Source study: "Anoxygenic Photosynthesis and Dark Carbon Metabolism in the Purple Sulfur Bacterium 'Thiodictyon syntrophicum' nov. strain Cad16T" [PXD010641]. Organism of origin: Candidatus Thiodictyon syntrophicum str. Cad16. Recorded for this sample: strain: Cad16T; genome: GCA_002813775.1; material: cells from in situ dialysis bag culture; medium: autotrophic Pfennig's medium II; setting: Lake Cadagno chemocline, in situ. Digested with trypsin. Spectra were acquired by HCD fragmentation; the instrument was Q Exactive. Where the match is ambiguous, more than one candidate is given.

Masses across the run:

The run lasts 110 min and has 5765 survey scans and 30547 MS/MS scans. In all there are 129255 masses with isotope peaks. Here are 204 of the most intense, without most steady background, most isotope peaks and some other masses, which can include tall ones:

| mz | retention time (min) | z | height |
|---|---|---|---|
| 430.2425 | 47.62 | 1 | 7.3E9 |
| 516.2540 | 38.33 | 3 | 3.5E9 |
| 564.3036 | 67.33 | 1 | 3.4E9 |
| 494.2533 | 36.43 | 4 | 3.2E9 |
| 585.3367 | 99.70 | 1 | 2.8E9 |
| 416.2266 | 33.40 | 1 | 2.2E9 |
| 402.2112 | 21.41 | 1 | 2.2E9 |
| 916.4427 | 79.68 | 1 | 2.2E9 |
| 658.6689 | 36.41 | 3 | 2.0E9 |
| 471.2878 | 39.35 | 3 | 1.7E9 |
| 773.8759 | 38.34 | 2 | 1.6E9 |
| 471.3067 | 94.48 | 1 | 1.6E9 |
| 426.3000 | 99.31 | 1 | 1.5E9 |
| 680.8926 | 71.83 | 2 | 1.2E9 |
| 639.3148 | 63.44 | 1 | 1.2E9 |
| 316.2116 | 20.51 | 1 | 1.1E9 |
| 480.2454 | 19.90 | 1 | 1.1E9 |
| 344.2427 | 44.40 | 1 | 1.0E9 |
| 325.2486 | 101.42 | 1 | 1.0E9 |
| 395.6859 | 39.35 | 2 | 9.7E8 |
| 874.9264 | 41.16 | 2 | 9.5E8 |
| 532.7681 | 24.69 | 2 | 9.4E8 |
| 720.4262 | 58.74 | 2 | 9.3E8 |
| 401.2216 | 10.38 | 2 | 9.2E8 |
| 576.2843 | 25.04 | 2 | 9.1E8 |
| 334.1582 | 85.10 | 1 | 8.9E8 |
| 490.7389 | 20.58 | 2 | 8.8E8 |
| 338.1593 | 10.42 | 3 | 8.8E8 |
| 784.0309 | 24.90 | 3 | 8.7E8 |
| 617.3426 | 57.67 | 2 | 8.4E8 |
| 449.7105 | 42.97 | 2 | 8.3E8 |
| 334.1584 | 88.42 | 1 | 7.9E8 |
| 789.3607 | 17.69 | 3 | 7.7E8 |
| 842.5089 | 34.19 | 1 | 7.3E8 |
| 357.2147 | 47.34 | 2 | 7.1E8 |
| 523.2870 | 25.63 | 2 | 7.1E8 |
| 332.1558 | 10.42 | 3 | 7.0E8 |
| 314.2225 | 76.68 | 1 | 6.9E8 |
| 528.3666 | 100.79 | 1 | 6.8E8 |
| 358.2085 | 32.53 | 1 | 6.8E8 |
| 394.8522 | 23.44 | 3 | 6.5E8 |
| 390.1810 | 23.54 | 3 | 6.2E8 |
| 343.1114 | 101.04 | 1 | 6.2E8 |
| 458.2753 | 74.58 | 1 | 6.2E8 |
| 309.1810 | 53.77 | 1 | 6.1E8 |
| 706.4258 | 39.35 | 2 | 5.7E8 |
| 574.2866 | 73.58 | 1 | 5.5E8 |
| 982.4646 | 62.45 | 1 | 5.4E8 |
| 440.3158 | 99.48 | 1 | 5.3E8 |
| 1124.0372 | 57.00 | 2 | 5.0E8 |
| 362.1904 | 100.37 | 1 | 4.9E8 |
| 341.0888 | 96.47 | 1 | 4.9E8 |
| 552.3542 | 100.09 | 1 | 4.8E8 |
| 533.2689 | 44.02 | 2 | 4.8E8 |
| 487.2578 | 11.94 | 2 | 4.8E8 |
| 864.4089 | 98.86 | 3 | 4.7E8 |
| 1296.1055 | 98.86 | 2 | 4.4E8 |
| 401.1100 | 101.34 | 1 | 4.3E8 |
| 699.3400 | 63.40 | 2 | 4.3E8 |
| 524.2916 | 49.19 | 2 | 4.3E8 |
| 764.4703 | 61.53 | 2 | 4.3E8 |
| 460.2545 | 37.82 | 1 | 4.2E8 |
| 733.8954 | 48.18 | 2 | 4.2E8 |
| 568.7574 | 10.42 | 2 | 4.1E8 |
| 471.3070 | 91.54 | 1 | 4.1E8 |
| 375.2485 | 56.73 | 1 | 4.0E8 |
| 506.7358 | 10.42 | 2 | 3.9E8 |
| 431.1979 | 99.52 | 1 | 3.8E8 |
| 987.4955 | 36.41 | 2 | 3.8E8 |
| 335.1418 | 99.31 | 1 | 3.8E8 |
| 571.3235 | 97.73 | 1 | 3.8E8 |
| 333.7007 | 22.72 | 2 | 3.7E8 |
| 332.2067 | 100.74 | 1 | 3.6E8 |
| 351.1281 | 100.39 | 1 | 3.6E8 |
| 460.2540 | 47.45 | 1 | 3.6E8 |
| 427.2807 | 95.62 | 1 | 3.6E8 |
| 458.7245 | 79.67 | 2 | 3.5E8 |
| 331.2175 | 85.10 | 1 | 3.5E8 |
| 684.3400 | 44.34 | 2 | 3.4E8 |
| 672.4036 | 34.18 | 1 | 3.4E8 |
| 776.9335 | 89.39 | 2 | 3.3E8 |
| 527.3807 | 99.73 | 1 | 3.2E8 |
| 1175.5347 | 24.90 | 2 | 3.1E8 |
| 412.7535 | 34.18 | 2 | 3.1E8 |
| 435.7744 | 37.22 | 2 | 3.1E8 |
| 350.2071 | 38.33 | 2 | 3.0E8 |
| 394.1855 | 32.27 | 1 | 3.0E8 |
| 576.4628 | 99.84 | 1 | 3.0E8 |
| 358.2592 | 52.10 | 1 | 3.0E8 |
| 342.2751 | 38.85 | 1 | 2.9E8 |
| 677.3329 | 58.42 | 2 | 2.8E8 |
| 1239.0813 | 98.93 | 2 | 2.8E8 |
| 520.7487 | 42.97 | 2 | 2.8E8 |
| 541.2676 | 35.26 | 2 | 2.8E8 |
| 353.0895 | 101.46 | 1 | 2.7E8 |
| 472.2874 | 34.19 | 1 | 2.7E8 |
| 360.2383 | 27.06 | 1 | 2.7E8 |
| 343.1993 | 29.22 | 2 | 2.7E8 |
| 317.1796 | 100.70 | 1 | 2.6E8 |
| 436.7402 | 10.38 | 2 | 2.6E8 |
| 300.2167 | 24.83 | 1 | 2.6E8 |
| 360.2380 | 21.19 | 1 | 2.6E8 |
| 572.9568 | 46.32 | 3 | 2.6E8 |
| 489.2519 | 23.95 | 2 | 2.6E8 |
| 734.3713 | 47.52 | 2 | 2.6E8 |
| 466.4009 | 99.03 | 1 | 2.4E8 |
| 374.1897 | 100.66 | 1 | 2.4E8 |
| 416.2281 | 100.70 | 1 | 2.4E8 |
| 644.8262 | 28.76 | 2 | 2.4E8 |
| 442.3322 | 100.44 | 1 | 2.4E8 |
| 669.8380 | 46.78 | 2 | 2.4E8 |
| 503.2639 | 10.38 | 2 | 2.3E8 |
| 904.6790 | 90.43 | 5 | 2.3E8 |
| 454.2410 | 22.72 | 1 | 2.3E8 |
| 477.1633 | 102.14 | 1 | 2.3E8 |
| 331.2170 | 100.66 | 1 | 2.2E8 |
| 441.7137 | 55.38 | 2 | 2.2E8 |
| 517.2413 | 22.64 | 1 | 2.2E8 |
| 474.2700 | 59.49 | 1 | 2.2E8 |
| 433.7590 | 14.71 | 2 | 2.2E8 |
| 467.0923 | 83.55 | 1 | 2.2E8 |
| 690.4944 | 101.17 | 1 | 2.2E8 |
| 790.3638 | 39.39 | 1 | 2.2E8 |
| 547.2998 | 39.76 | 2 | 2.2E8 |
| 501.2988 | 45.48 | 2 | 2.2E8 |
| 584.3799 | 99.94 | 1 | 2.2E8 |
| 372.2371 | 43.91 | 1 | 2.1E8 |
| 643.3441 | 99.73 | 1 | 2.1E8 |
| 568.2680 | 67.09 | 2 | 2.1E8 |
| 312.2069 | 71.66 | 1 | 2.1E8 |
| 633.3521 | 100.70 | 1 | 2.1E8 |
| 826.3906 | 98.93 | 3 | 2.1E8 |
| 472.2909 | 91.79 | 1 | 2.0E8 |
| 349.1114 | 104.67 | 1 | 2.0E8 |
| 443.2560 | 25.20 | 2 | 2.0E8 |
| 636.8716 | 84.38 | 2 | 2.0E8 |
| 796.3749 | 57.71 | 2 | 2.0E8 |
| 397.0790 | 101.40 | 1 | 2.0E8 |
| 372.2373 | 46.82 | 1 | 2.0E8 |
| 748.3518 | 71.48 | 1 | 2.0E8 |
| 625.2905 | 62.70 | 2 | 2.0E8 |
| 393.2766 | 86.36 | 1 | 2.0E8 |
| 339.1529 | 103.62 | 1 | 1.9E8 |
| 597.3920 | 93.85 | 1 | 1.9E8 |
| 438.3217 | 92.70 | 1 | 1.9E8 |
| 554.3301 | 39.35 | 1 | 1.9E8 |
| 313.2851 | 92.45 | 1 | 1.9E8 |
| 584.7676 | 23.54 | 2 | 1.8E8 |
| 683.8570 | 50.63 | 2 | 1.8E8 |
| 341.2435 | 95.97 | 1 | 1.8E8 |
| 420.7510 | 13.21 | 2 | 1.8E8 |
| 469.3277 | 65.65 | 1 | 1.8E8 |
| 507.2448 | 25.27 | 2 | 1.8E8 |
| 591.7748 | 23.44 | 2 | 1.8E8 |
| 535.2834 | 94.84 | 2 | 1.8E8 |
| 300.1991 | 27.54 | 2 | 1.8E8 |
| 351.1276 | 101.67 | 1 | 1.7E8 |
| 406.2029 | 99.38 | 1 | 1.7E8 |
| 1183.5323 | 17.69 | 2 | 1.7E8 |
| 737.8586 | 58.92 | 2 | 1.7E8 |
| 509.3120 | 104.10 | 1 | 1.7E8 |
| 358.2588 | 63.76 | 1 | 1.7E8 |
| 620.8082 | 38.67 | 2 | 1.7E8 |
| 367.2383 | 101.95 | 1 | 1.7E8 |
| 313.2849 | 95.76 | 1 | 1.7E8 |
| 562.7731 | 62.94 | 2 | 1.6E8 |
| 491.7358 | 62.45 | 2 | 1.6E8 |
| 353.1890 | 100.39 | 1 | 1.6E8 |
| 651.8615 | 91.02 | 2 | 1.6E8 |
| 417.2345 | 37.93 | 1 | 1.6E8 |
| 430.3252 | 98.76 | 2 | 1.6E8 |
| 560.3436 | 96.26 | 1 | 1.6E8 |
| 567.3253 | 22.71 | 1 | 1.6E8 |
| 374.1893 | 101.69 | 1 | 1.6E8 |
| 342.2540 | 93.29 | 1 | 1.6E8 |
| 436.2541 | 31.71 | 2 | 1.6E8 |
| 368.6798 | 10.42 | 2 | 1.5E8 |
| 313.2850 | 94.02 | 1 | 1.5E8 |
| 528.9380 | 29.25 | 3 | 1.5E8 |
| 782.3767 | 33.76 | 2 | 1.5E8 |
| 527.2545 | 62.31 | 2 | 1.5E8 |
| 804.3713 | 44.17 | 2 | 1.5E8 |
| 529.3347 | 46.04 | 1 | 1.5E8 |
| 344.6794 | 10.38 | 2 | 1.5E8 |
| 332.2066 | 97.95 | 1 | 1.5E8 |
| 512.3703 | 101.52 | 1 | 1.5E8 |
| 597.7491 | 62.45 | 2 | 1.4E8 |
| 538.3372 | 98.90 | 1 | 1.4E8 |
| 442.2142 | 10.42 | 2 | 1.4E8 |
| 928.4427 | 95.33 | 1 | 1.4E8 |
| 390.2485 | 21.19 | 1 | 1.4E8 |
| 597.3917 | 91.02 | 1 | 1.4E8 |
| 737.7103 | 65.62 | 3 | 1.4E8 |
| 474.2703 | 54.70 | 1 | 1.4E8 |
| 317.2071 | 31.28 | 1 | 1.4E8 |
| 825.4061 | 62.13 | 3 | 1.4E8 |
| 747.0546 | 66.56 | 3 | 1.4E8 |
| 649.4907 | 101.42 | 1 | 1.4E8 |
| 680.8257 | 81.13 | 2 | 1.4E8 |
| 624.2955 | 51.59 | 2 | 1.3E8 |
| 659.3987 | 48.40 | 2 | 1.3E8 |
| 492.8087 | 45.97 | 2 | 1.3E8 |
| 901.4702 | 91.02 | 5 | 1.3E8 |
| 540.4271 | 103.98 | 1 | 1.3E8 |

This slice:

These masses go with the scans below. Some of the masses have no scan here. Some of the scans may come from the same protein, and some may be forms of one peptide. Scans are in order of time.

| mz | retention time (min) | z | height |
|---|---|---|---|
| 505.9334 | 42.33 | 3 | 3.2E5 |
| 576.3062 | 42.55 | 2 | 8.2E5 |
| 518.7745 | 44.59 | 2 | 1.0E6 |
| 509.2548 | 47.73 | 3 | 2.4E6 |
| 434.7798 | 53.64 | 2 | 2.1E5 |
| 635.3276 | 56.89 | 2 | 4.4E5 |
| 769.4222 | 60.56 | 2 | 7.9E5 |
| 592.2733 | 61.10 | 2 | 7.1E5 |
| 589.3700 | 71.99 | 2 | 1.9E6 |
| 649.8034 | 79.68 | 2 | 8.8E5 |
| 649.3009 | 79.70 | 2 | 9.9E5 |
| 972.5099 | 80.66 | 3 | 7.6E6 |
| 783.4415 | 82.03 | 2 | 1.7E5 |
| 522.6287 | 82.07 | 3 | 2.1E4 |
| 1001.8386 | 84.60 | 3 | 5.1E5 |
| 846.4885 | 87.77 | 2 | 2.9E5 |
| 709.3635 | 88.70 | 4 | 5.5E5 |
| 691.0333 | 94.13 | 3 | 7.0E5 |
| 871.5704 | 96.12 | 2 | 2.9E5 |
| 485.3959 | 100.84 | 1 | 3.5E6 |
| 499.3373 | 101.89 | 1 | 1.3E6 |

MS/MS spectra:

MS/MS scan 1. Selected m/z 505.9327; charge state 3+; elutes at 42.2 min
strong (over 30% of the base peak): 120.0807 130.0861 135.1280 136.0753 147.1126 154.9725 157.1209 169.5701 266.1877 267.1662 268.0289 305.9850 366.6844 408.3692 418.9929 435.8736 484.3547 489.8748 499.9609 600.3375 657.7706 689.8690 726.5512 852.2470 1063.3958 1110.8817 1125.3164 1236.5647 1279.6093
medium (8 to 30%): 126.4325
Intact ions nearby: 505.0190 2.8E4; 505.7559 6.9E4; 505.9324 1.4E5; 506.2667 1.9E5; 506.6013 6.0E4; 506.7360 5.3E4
Interpreted peaks: no ion series assigned
ID: unidentified

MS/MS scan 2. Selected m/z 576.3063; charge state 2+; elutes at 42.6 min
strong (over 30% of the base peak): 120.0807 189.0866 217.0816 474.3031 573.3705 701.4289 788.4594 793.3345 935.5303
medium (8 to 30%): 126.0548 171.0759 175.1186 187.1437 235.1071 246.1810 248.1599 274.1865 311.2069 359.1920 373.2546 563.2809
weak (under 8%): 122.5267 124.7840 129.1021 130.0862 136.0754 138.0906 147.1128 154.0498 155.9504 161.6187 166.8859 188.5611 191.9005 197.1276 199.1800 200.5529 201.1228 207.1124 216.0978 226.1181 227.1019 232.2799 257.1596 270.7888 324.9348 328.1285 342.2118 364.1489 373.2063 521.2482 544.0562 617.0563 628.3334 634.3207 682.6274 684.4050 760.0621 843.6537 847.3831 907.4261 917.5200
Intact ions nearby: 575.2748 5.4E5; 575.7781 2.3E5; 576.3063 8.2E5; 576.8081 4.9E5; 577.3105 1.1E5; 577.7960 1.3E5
Interpreted peaks: [(175.1186, "y1"), (274.1865, "y2"), (373.2546, "y3"), (474.3031, "y4"), (573.3705, "y5"), (701.4289, "y6"), (788.4594, "y7"), (935.5303, "y8"), (217.0816, "b2"), (364.1489, "b3"), (257.1596, "y2-17"), (684.4050, "y6-17"), (342.2118, "y6-18^2"), (917.5200, "y8-18"), (189.0866, "a2"), (201.1228, "VT internal"), (207.1124, "FS-28 internal"), (216.0978, "SQ internal"), (235.1071, "FS internal"), (120.0807, "Imm-F")]
ID: SEFSQVTVVR [firm]

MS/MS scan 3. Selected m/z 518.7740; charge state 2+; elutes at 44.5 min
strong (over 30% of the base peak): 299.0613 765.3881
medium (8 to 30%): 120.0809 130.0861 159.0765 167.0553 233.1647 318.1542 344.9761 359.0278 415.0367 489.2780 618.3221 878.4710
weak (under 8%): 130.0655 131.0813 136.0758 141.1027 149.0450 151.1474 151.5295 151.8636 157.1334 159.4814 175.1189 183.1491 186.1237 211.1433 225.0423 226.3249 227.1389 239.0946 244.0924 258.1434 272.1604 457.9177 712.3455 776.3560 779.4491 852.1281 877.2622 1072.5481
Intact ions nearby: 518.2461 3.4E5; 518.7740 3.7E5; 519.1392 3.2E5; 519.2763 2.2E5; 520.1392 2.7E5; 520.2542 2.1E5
Interpreted peaks: [(175.1189, "y1"), (489.2780, "y4"), (618.3221, "y5"), (765.3881, "y6"), (878.4710, "y7"), (159.0765, "b2"), (272.1604, "b3"), (131.0813, "a2"), (120.0809, "Imm-F")]
ID: SALFESNLR [firm]

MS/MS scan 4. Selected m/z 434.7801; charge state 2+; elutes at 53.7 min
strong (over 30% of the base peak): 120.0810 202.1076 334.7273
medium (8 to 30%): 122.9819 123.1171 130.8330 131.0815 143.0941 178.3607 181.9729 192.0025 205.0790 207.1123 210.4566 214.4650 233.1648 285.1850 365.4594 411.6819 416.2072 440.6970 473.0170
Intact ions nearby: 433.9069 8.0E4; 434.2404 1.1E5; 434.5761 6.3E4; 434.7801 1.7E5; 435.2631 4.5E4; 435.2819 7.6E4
Interpreted peaks: no ion series assigned
ID: no confident match

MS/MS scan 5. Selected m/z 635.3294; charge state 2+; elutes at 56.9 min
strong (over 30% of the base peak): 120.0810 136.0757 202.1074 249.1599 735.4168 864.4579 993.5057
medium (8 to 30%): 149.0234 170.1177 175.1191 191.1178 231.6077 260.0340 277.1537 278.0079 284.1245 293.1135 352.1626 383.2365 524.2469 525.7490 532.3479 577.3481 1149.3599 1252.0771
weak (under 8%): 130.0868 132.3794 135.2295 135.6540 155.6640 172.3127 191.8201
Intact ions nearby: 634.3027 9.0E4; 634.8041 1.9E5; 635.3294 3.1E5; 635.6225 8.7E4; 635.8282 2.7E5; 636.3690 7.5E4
Interpreted peaks: [(175.1191, "y1"), (577.3481, "y5"), (735.4168, "y7"), (864.4579, "y8"), (993.5057, "y9"), (277.1537, "b2"), (249.1599, "a2"), (293.1135, "YE internal"), (120.0810, "Imm-F"), (136.0757, "Imm-Y")]
ID: IYEESAAFALR [firm]

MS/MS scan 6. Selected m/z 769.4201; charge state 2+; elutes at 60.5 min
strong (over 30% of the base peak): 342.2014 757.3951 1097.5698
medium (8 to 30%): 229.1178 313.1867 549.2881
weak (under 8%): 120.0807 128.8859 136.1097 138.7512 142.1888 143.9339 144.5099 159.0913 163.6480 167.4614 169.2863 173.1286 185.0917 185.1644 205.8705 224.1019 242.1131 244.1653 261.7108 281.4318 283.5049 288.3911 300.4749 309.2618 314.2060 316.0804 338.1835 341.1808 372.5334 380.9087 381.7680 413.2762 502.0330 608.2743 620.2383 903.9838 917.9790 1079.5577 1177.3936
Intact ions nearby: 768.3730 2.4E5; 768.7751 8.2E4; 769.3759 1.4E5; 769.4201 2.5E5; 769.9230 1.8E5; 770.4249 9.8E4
Interpreted peaks: [(757.3951, "y8"), (1097.5698, "y12"), (549.2881, "y12^2"), (229.1178, "b2"), (342.2014, "b3"), (1079.5577, "y12-18"), (314.2060, "a3"), (185.0917, "PS internal"), (224.1019, "PSG-18 internal"), (242.1131, "PSG internal"), (341.1808, "VPSG internal")]
ID: LDLVPSGVPNGTAAAR [good]

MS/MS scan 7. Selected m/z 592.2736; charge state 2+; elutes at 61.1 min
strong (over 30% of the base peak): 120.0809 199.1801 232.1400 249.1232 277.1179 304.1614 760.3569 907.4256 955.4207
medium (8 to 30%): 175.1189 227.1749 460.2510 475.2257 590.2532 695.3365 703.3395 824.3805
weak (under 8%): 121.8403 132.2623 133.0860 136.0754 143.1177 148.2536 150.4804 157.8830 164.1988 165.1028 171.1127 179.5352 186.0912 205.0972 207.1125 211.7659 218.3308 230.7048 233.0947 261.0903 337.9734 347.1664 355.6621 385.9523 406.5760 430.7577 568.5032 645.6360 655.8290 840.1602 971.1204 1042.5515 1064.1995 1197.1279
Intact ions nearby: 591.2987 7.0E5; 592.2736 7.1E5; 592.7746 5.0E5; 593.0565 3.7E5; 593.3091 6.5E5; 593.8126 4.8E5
Interpreted peaks: [(175.1189, "y1"), (232.1400, "y2"), (347.1664, "y3"), (475.2257, "y4"), (590.2532, "y5"), (703.3395, "y6"), (760.3569, "y7"), (907.4256, "y8"), (277.1179, "b2"), (249.1232, "a2"), (143.1177, "GL-28 internal"), (171.1127, "GL internal"), (205.0972, "FG internal"), (120.0809, "Imm-F")]
ID: FEFGLDQDGR [firm]

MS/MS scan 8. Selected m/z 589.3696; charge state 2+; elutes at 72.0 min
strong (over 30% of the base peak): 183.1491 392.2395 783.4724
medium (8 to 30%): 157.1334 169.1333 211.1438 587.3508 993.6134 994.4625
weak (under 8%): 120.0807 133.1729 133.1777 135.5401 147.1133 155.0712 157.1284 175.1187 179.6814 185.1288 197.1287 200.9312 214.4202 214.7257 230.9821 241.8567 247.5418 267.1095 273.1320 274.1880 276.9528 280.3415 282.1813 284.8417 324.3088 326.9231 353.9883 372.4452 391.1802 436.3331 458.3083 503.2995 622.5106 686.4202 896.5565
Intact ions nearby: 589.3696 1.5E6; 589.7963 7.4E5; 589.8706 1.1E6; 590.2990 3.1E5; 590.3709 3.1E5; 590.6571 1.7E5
Interpreted peaks: [(175.1187, "y1"), (274.1880, "y2"), (458.3083, "y4"), (587.3508, "y5"), (686.4202, "y6"), (783.4724, "y7"), (392.2395, "y7^2"), (896.5565, "y8"), (993.6134, "y9"), (185.1288, "b2"), (282.1813, "b3"), (157.1334, "a2"), (169.1333, "PV-28 internal"), (183.1491, "PL-28 internal"), (197.1287, "PV internal"), (211.1438, "PL internal")]
ID: LAPLPVEAIVR [firm]

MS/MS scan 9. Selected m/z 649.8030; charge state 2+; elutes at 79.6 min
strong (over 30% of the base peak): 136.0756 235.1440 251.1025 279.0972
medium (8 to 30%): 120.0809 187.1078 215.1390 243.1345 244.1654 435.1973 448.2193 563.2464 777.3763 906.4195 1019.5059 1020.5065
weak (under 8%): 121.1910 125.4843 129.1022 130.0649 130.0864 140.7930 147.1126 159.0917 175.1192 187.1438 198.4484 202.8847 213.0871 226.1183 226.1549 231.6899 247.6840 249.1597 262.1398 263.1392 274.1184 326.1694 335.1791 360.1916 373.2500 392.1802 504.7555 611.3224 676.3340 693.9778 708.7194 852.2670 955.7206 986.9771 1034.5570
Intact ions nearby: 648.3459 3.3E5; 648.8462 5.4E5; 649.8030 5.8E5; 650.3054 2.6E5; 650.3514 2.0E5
Interpreted peaks: [(147.1126, "y1"), (262.1398, "y2"), (448.2193, "y3"), (563.2464, "y4"), (676.3340, "y5"), (777.3763, "y6"), (906.4195, "y7"), (1019.5059, "y8"), (279.0972, "b2"), (392.1802, "b3"), (129.1022, "y1-18"), (130.0864, "y1-17"), (251.1025, "a2"), (187.1438, "TL-28 internal"), (215.1390, "TL internal"), (243.1345, "LE internal"), (136.0756, "Imm-Y"), (159.0917, "Imm-W"), (1020.5065, "y8+i")]
ID: DYLETLDWDK via the M+1 peak [firm]

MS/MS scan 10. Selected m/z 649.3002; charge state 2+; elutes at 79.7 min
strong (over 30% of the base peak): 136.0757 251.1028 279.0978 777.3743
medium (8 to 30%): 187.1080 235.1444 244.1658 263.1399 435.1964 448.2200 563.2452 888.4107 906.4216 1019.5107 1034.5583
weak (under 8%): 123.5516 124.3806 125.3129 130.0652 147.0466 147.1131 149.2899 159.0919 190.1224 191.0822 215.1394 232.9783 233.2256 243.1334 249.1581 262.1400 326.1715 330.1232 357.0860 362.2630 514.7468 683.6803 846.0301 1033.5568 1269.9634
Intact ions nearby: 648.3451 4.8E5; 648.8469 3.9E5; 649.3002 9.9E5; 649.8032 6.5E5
Interpreted peaks: [(147.1131, "y1"), (262.1400, "y2"), (448.2200, "y3"), (563.2452, "y4"), (777.3743, "y6"), (906.4216, "y7"), (1019.5107, "y8"), (279.0978, "b2"), (888.4107, "y7-18"), (251.1028, "a2"), (215.1394, "TL internal"), (243.1334, "LE internal"), (136.0757, "Imm-Y"), (159.0919, "Imm-W")]
ID: DYLETLDWDK [firm]

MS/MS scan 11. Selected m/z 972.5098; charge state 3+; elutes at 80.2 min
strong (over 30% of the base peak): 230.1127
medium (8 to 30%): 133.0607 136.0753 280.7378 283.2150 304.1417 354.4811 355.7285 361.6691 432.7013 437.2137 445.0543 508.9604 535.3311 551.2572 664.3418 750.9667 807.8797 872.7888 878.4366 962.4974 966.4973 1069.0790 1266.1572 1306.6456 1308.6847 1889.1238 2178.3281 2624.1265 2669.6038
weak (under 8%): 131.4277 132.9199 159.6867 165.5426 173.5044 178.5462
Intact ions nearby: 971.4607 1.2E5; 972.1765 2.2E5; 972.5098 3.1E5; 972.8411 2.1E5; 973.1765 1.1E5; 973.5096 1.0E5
Interpreted peaks: no ion series assigned
ID: none found

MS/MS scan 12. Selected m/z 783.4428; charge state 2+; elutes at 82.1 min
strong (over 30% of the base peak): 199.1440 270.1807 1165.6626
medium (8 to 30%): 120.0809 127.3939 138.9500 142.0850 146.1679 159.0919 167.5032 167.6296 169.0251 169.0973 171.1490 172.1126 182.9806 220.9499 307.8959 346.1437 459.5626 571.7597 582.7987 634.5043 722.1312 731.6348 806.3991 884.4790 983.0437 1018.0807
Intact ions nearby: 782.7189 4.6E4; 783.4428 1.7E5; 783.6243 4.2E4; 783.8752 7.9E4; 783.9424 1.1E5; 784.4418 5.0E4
Interpreted peaks: [(884.4790, "y9"), (1165.6626, "y12"), (199.1440, "b2"), (270.1807, "b3"), (171.1490, "a2"), (169.0973, "PA internal")]
ID: VVAMPALDAVANPLGK [good]

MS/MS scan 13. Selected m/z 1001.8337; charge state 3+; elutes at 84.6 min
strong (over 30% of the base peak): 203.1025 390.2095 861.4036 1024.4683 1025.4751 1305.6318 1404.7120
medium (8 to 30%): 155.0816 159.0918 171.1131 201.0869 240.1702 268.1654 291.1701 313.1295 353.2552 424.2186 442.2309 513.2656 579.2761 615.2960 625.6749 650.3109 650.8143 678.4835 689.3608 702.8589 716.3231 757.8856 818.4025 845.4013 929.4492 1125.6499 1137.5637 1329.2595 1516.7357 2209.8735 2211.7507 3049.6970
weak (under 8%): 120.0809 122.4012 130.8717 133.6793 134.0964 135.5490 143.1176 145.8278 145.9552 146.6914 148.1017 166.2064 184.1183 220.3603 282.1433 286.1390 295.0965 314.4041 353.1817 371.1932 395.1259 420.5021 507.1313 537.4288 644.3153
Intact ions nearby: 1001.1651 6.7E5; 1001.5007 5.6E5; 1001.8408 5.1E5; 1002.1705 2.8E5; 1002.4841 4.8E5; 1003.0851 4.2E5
Interpreted peaks: [(390.2095, "y4"), (689.3608, "y7"), (861.4036, "y9"), (1024.4683, "y10"), (1137.5637, "y11"), (1404.7120, "y14"), (702.8589, "y14^2"), (201.0869, "b2"), (371.1932, "b4"), (442.2309, "b5"), (513.2656, "b6"), (757.8856, "y15-18^2"), (282.1433, "b3-18"), (353.1817, "b4-18"), (424.2186, "b5-18"), (143.1176, "AV-28 internal"), (155.0816, "PG internal"), (171.1131, "AV internal"), (268.1654, "PGI internal"), (286.1390, "VAD internal"), (1025.4751, "y10+i")]
ID: EAVAAASGSQVADAAAVQPGIIYGDLADGSAR via the M+2 peak [fair]; or EAVAAASGSQVADAAAVQ(deam)PGIIYGDLADGSAR via the M+1 peak [speculative]
The extra dalton could be deamidation or an isotope peak.

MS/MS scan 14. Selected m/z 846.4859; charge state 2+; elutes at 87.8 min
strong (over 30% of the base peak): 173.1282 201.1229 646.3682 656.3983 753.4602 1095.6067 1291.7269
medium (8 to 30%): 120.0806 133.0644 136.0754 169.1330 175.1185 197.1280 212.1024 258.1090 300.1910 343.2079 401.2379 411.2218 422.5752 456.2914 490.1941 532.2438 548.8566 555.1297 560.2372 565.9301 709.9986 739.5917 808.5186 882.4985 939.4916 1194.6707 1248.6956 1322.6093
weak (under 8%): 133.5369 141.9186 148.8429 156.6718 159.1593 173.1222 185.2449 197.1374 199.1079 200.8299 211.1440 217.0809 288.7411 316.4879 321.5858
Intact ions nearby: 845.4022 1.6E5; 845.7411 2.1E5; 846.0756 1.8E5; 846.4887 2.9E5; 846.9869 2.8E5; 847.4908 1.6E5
Interpreted peaks: no ion series assigned
ID: no confident match

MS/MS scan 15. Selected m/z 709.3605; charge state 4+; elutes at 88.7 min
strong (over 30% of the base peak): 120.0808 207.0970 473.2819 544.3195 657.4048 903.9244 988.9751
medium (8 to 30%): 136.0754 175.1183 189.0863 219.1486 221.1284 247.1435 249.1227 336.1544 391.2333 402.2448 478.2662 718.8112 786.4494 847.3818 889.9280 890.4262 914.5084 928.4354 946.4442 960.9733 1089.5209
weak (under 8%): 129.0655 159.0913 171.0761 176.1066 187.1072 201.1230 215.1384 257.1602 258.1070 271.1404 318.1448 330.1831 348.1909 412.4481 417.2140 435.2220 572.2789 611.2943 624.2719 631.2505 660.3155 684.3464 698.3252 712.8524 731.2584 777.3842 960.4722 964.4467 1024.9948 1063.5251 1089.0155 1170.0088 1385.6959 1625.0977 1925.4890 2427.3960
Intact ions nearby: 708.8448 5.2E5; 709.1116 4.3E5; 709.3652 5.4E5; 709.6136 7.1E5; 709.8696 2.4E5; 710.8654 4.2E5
Interpreted peaks: [(175.1183, "y1"), (402.2448, "y3"), (473.2819, "y4"), (544.3195, "y5"), (657.4048, "y6"), (786.4494, "y7"), (914.5084, "y9"), (271.1404, "b4"), (624.2719, "b7"), (718.8112, "b14^2"), (847.3818, "b17^2"), (903.9244, "b18^2"), (960.4722, "b19^2"), (988.9751, "b20^2"), (1089.0155, "b22^2"), (257.1602, "y2-17"), (129.0655, "AG internal"), (201.1230, "IS internal"), (258.1070, "GAE internal"), (120.0808, "Imm-F"), (960.9733, "b19^2+i"), (1089.5209, "b22^2+i")]
ID: AAAGTHDENVDFAHISGLLGAELAAQVR via the M+1 peak [good]

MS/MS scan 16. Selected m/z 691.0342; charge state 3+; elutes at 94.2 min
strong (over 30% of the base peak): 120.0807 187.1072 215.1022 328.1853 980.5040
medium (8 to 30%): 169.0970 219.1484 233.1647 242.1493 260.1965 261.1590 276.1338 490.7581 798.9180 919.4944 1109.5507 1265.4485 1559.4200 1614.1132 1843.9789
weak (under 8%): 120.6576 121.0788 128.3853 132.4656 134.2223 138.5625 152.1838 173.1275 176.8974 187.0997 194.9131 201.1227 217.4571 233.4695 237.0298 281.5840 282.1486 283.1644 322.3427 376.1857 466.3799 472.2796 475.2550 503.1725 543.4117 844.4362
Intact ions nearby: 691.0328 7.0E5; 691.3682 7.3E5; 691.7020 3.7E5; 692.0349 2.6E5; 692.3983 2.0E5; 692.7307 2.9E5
Interpreted peaks: [(980.5040, "y9"), (490.7581, "y9^2"), (1109.5507, "y10"), (798.9180, "y15^2"), (215.1022, "b2"), (328.1853, "b3"), (475.2550, "b4"), (276.1338, "y5-17^2"), (187.1072, "a2"), (169.0970, "PA internal"), (233.1647, "LF-28 internal"), (242.1493, "GAL internal"), (261.1590, "LF internal"), (120.0807, "Imm-F")]
ID: DVLFVFGALEPAMLHQAGR [good]

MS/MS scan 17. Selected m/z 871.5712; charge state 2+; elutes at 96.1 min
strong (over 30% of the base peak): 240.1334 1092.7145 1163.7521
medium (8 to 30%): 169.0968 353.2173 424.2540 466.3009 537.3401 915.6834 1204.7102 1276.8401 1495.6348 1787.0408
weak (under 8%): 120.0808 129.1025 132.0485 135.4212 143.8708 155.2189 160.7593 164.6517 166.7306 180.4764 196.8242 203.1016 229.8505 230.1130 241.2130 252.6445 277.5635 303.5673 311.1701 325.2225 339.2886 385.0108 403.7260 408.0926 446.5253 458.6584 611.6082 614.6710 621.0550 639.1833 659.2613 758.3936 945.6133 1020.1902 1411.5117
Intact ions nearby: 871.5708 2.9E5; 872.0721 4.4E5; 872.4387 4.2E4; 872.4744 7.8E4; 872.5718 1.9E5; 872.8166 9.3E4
Interpreted peaks: [(1092.7145, "y10"), (1163.7521, "y11"), (1276.8401, "y12"), (466.3009, "b5"), (240.1334, "PAA internal"), (353.2173, "LPAA internal"), (424.2540, "PAAIA internal")]
ID: LLPAAIAPAVLTPLILR [tentative]

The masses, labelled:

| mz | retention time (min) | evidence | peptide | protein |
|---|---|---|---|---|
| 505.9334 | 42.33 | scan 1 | unknown | - |
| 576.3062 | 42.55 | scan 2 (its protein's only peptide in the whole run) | SEFSQVTVVR | ppnP (rests on one peptide) |
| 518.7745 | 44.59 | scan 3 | SALFESNLR | purC |
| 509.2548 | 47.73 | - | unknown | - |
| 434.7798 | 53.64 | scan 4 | unknown | - |
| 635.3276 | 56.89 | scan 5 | IYEESAAFALR | purC |
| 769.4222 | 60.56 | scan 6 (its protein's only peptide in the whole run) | LDLVPSGVPNGTAAAR | Fe-S cluster assembly transcriptional regulator IscR (A0A2K8UF29) (rests on one peptide) |
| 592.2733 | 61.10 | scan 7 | FEFGLDQDGR | purC |
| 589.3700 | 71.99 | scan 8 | LAPLPVEAIVR | purC |
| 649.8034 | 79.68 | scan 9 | DYLETLDWDK via the M+1 peak | purC |
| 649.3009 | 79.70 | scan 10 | DYLETLDWDK | purC |
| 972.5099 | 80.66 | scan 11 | unknown | - |
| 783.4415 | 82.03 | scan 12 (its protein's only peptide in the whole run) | VVAMPALDAVANPLGK | Cytochrome d ubiquinol oxidase subunit II (A0A2K8UB53) (rests on one peptide) |
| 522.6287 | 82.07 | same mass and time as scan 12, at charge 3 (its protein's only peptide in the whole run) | VVAMPALDAVANPLGK | Cytochrome d ubiquinol oxidase subunit II (A0A2K8UB53) (rests on one peptide) |
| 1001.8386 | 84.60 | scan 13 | EAVAAASGSQVADAAAVQPGIIYGDLADGSAR via the M+2 peak (uncertain) | Alpha/beta hydrolase (A0A2K8UGT6) |
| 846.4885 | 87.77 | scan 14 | unknown | - |
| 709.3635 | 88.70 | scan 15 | AAAGTHDENVDFAHISGLLGAELAAQVR via the M+1 peak | purC |
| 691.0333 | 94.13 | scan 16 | DVLFVFGALEPAMLHQAGR | Alpha/beta hydrolase (A0A2K8UGT6) |
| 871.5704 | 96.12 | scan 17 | LLPAAIAPAVLTPLILR (only a guess) | Alpha/beta hydrolase (A0A2K8UGT6), if the peptide is right |
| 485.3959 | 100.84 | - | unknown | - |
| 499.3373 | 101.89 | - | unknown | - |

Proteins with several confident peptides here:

- Scans 3, 5, 7, 8, 9, 10 and 15: 6 peptides of Phosphoribosylaminoimidazole-succinocarboxamide synthase (purC, A0A2K8U841, Candidatus Thiodictyon). These scans cover residues 2-10, 104-114, 157-184, 190-200, 210-219 and 256-265 of its 294 residues.
- Scans 13 and 16: 2 peptides of Alpha/beta hydrolase (THSYN_27610, A0A2K8UGT6, Candidatus Thiodictyon). These scans cover residues 198-248 of its 543 residues. Scan 17 may belong here too.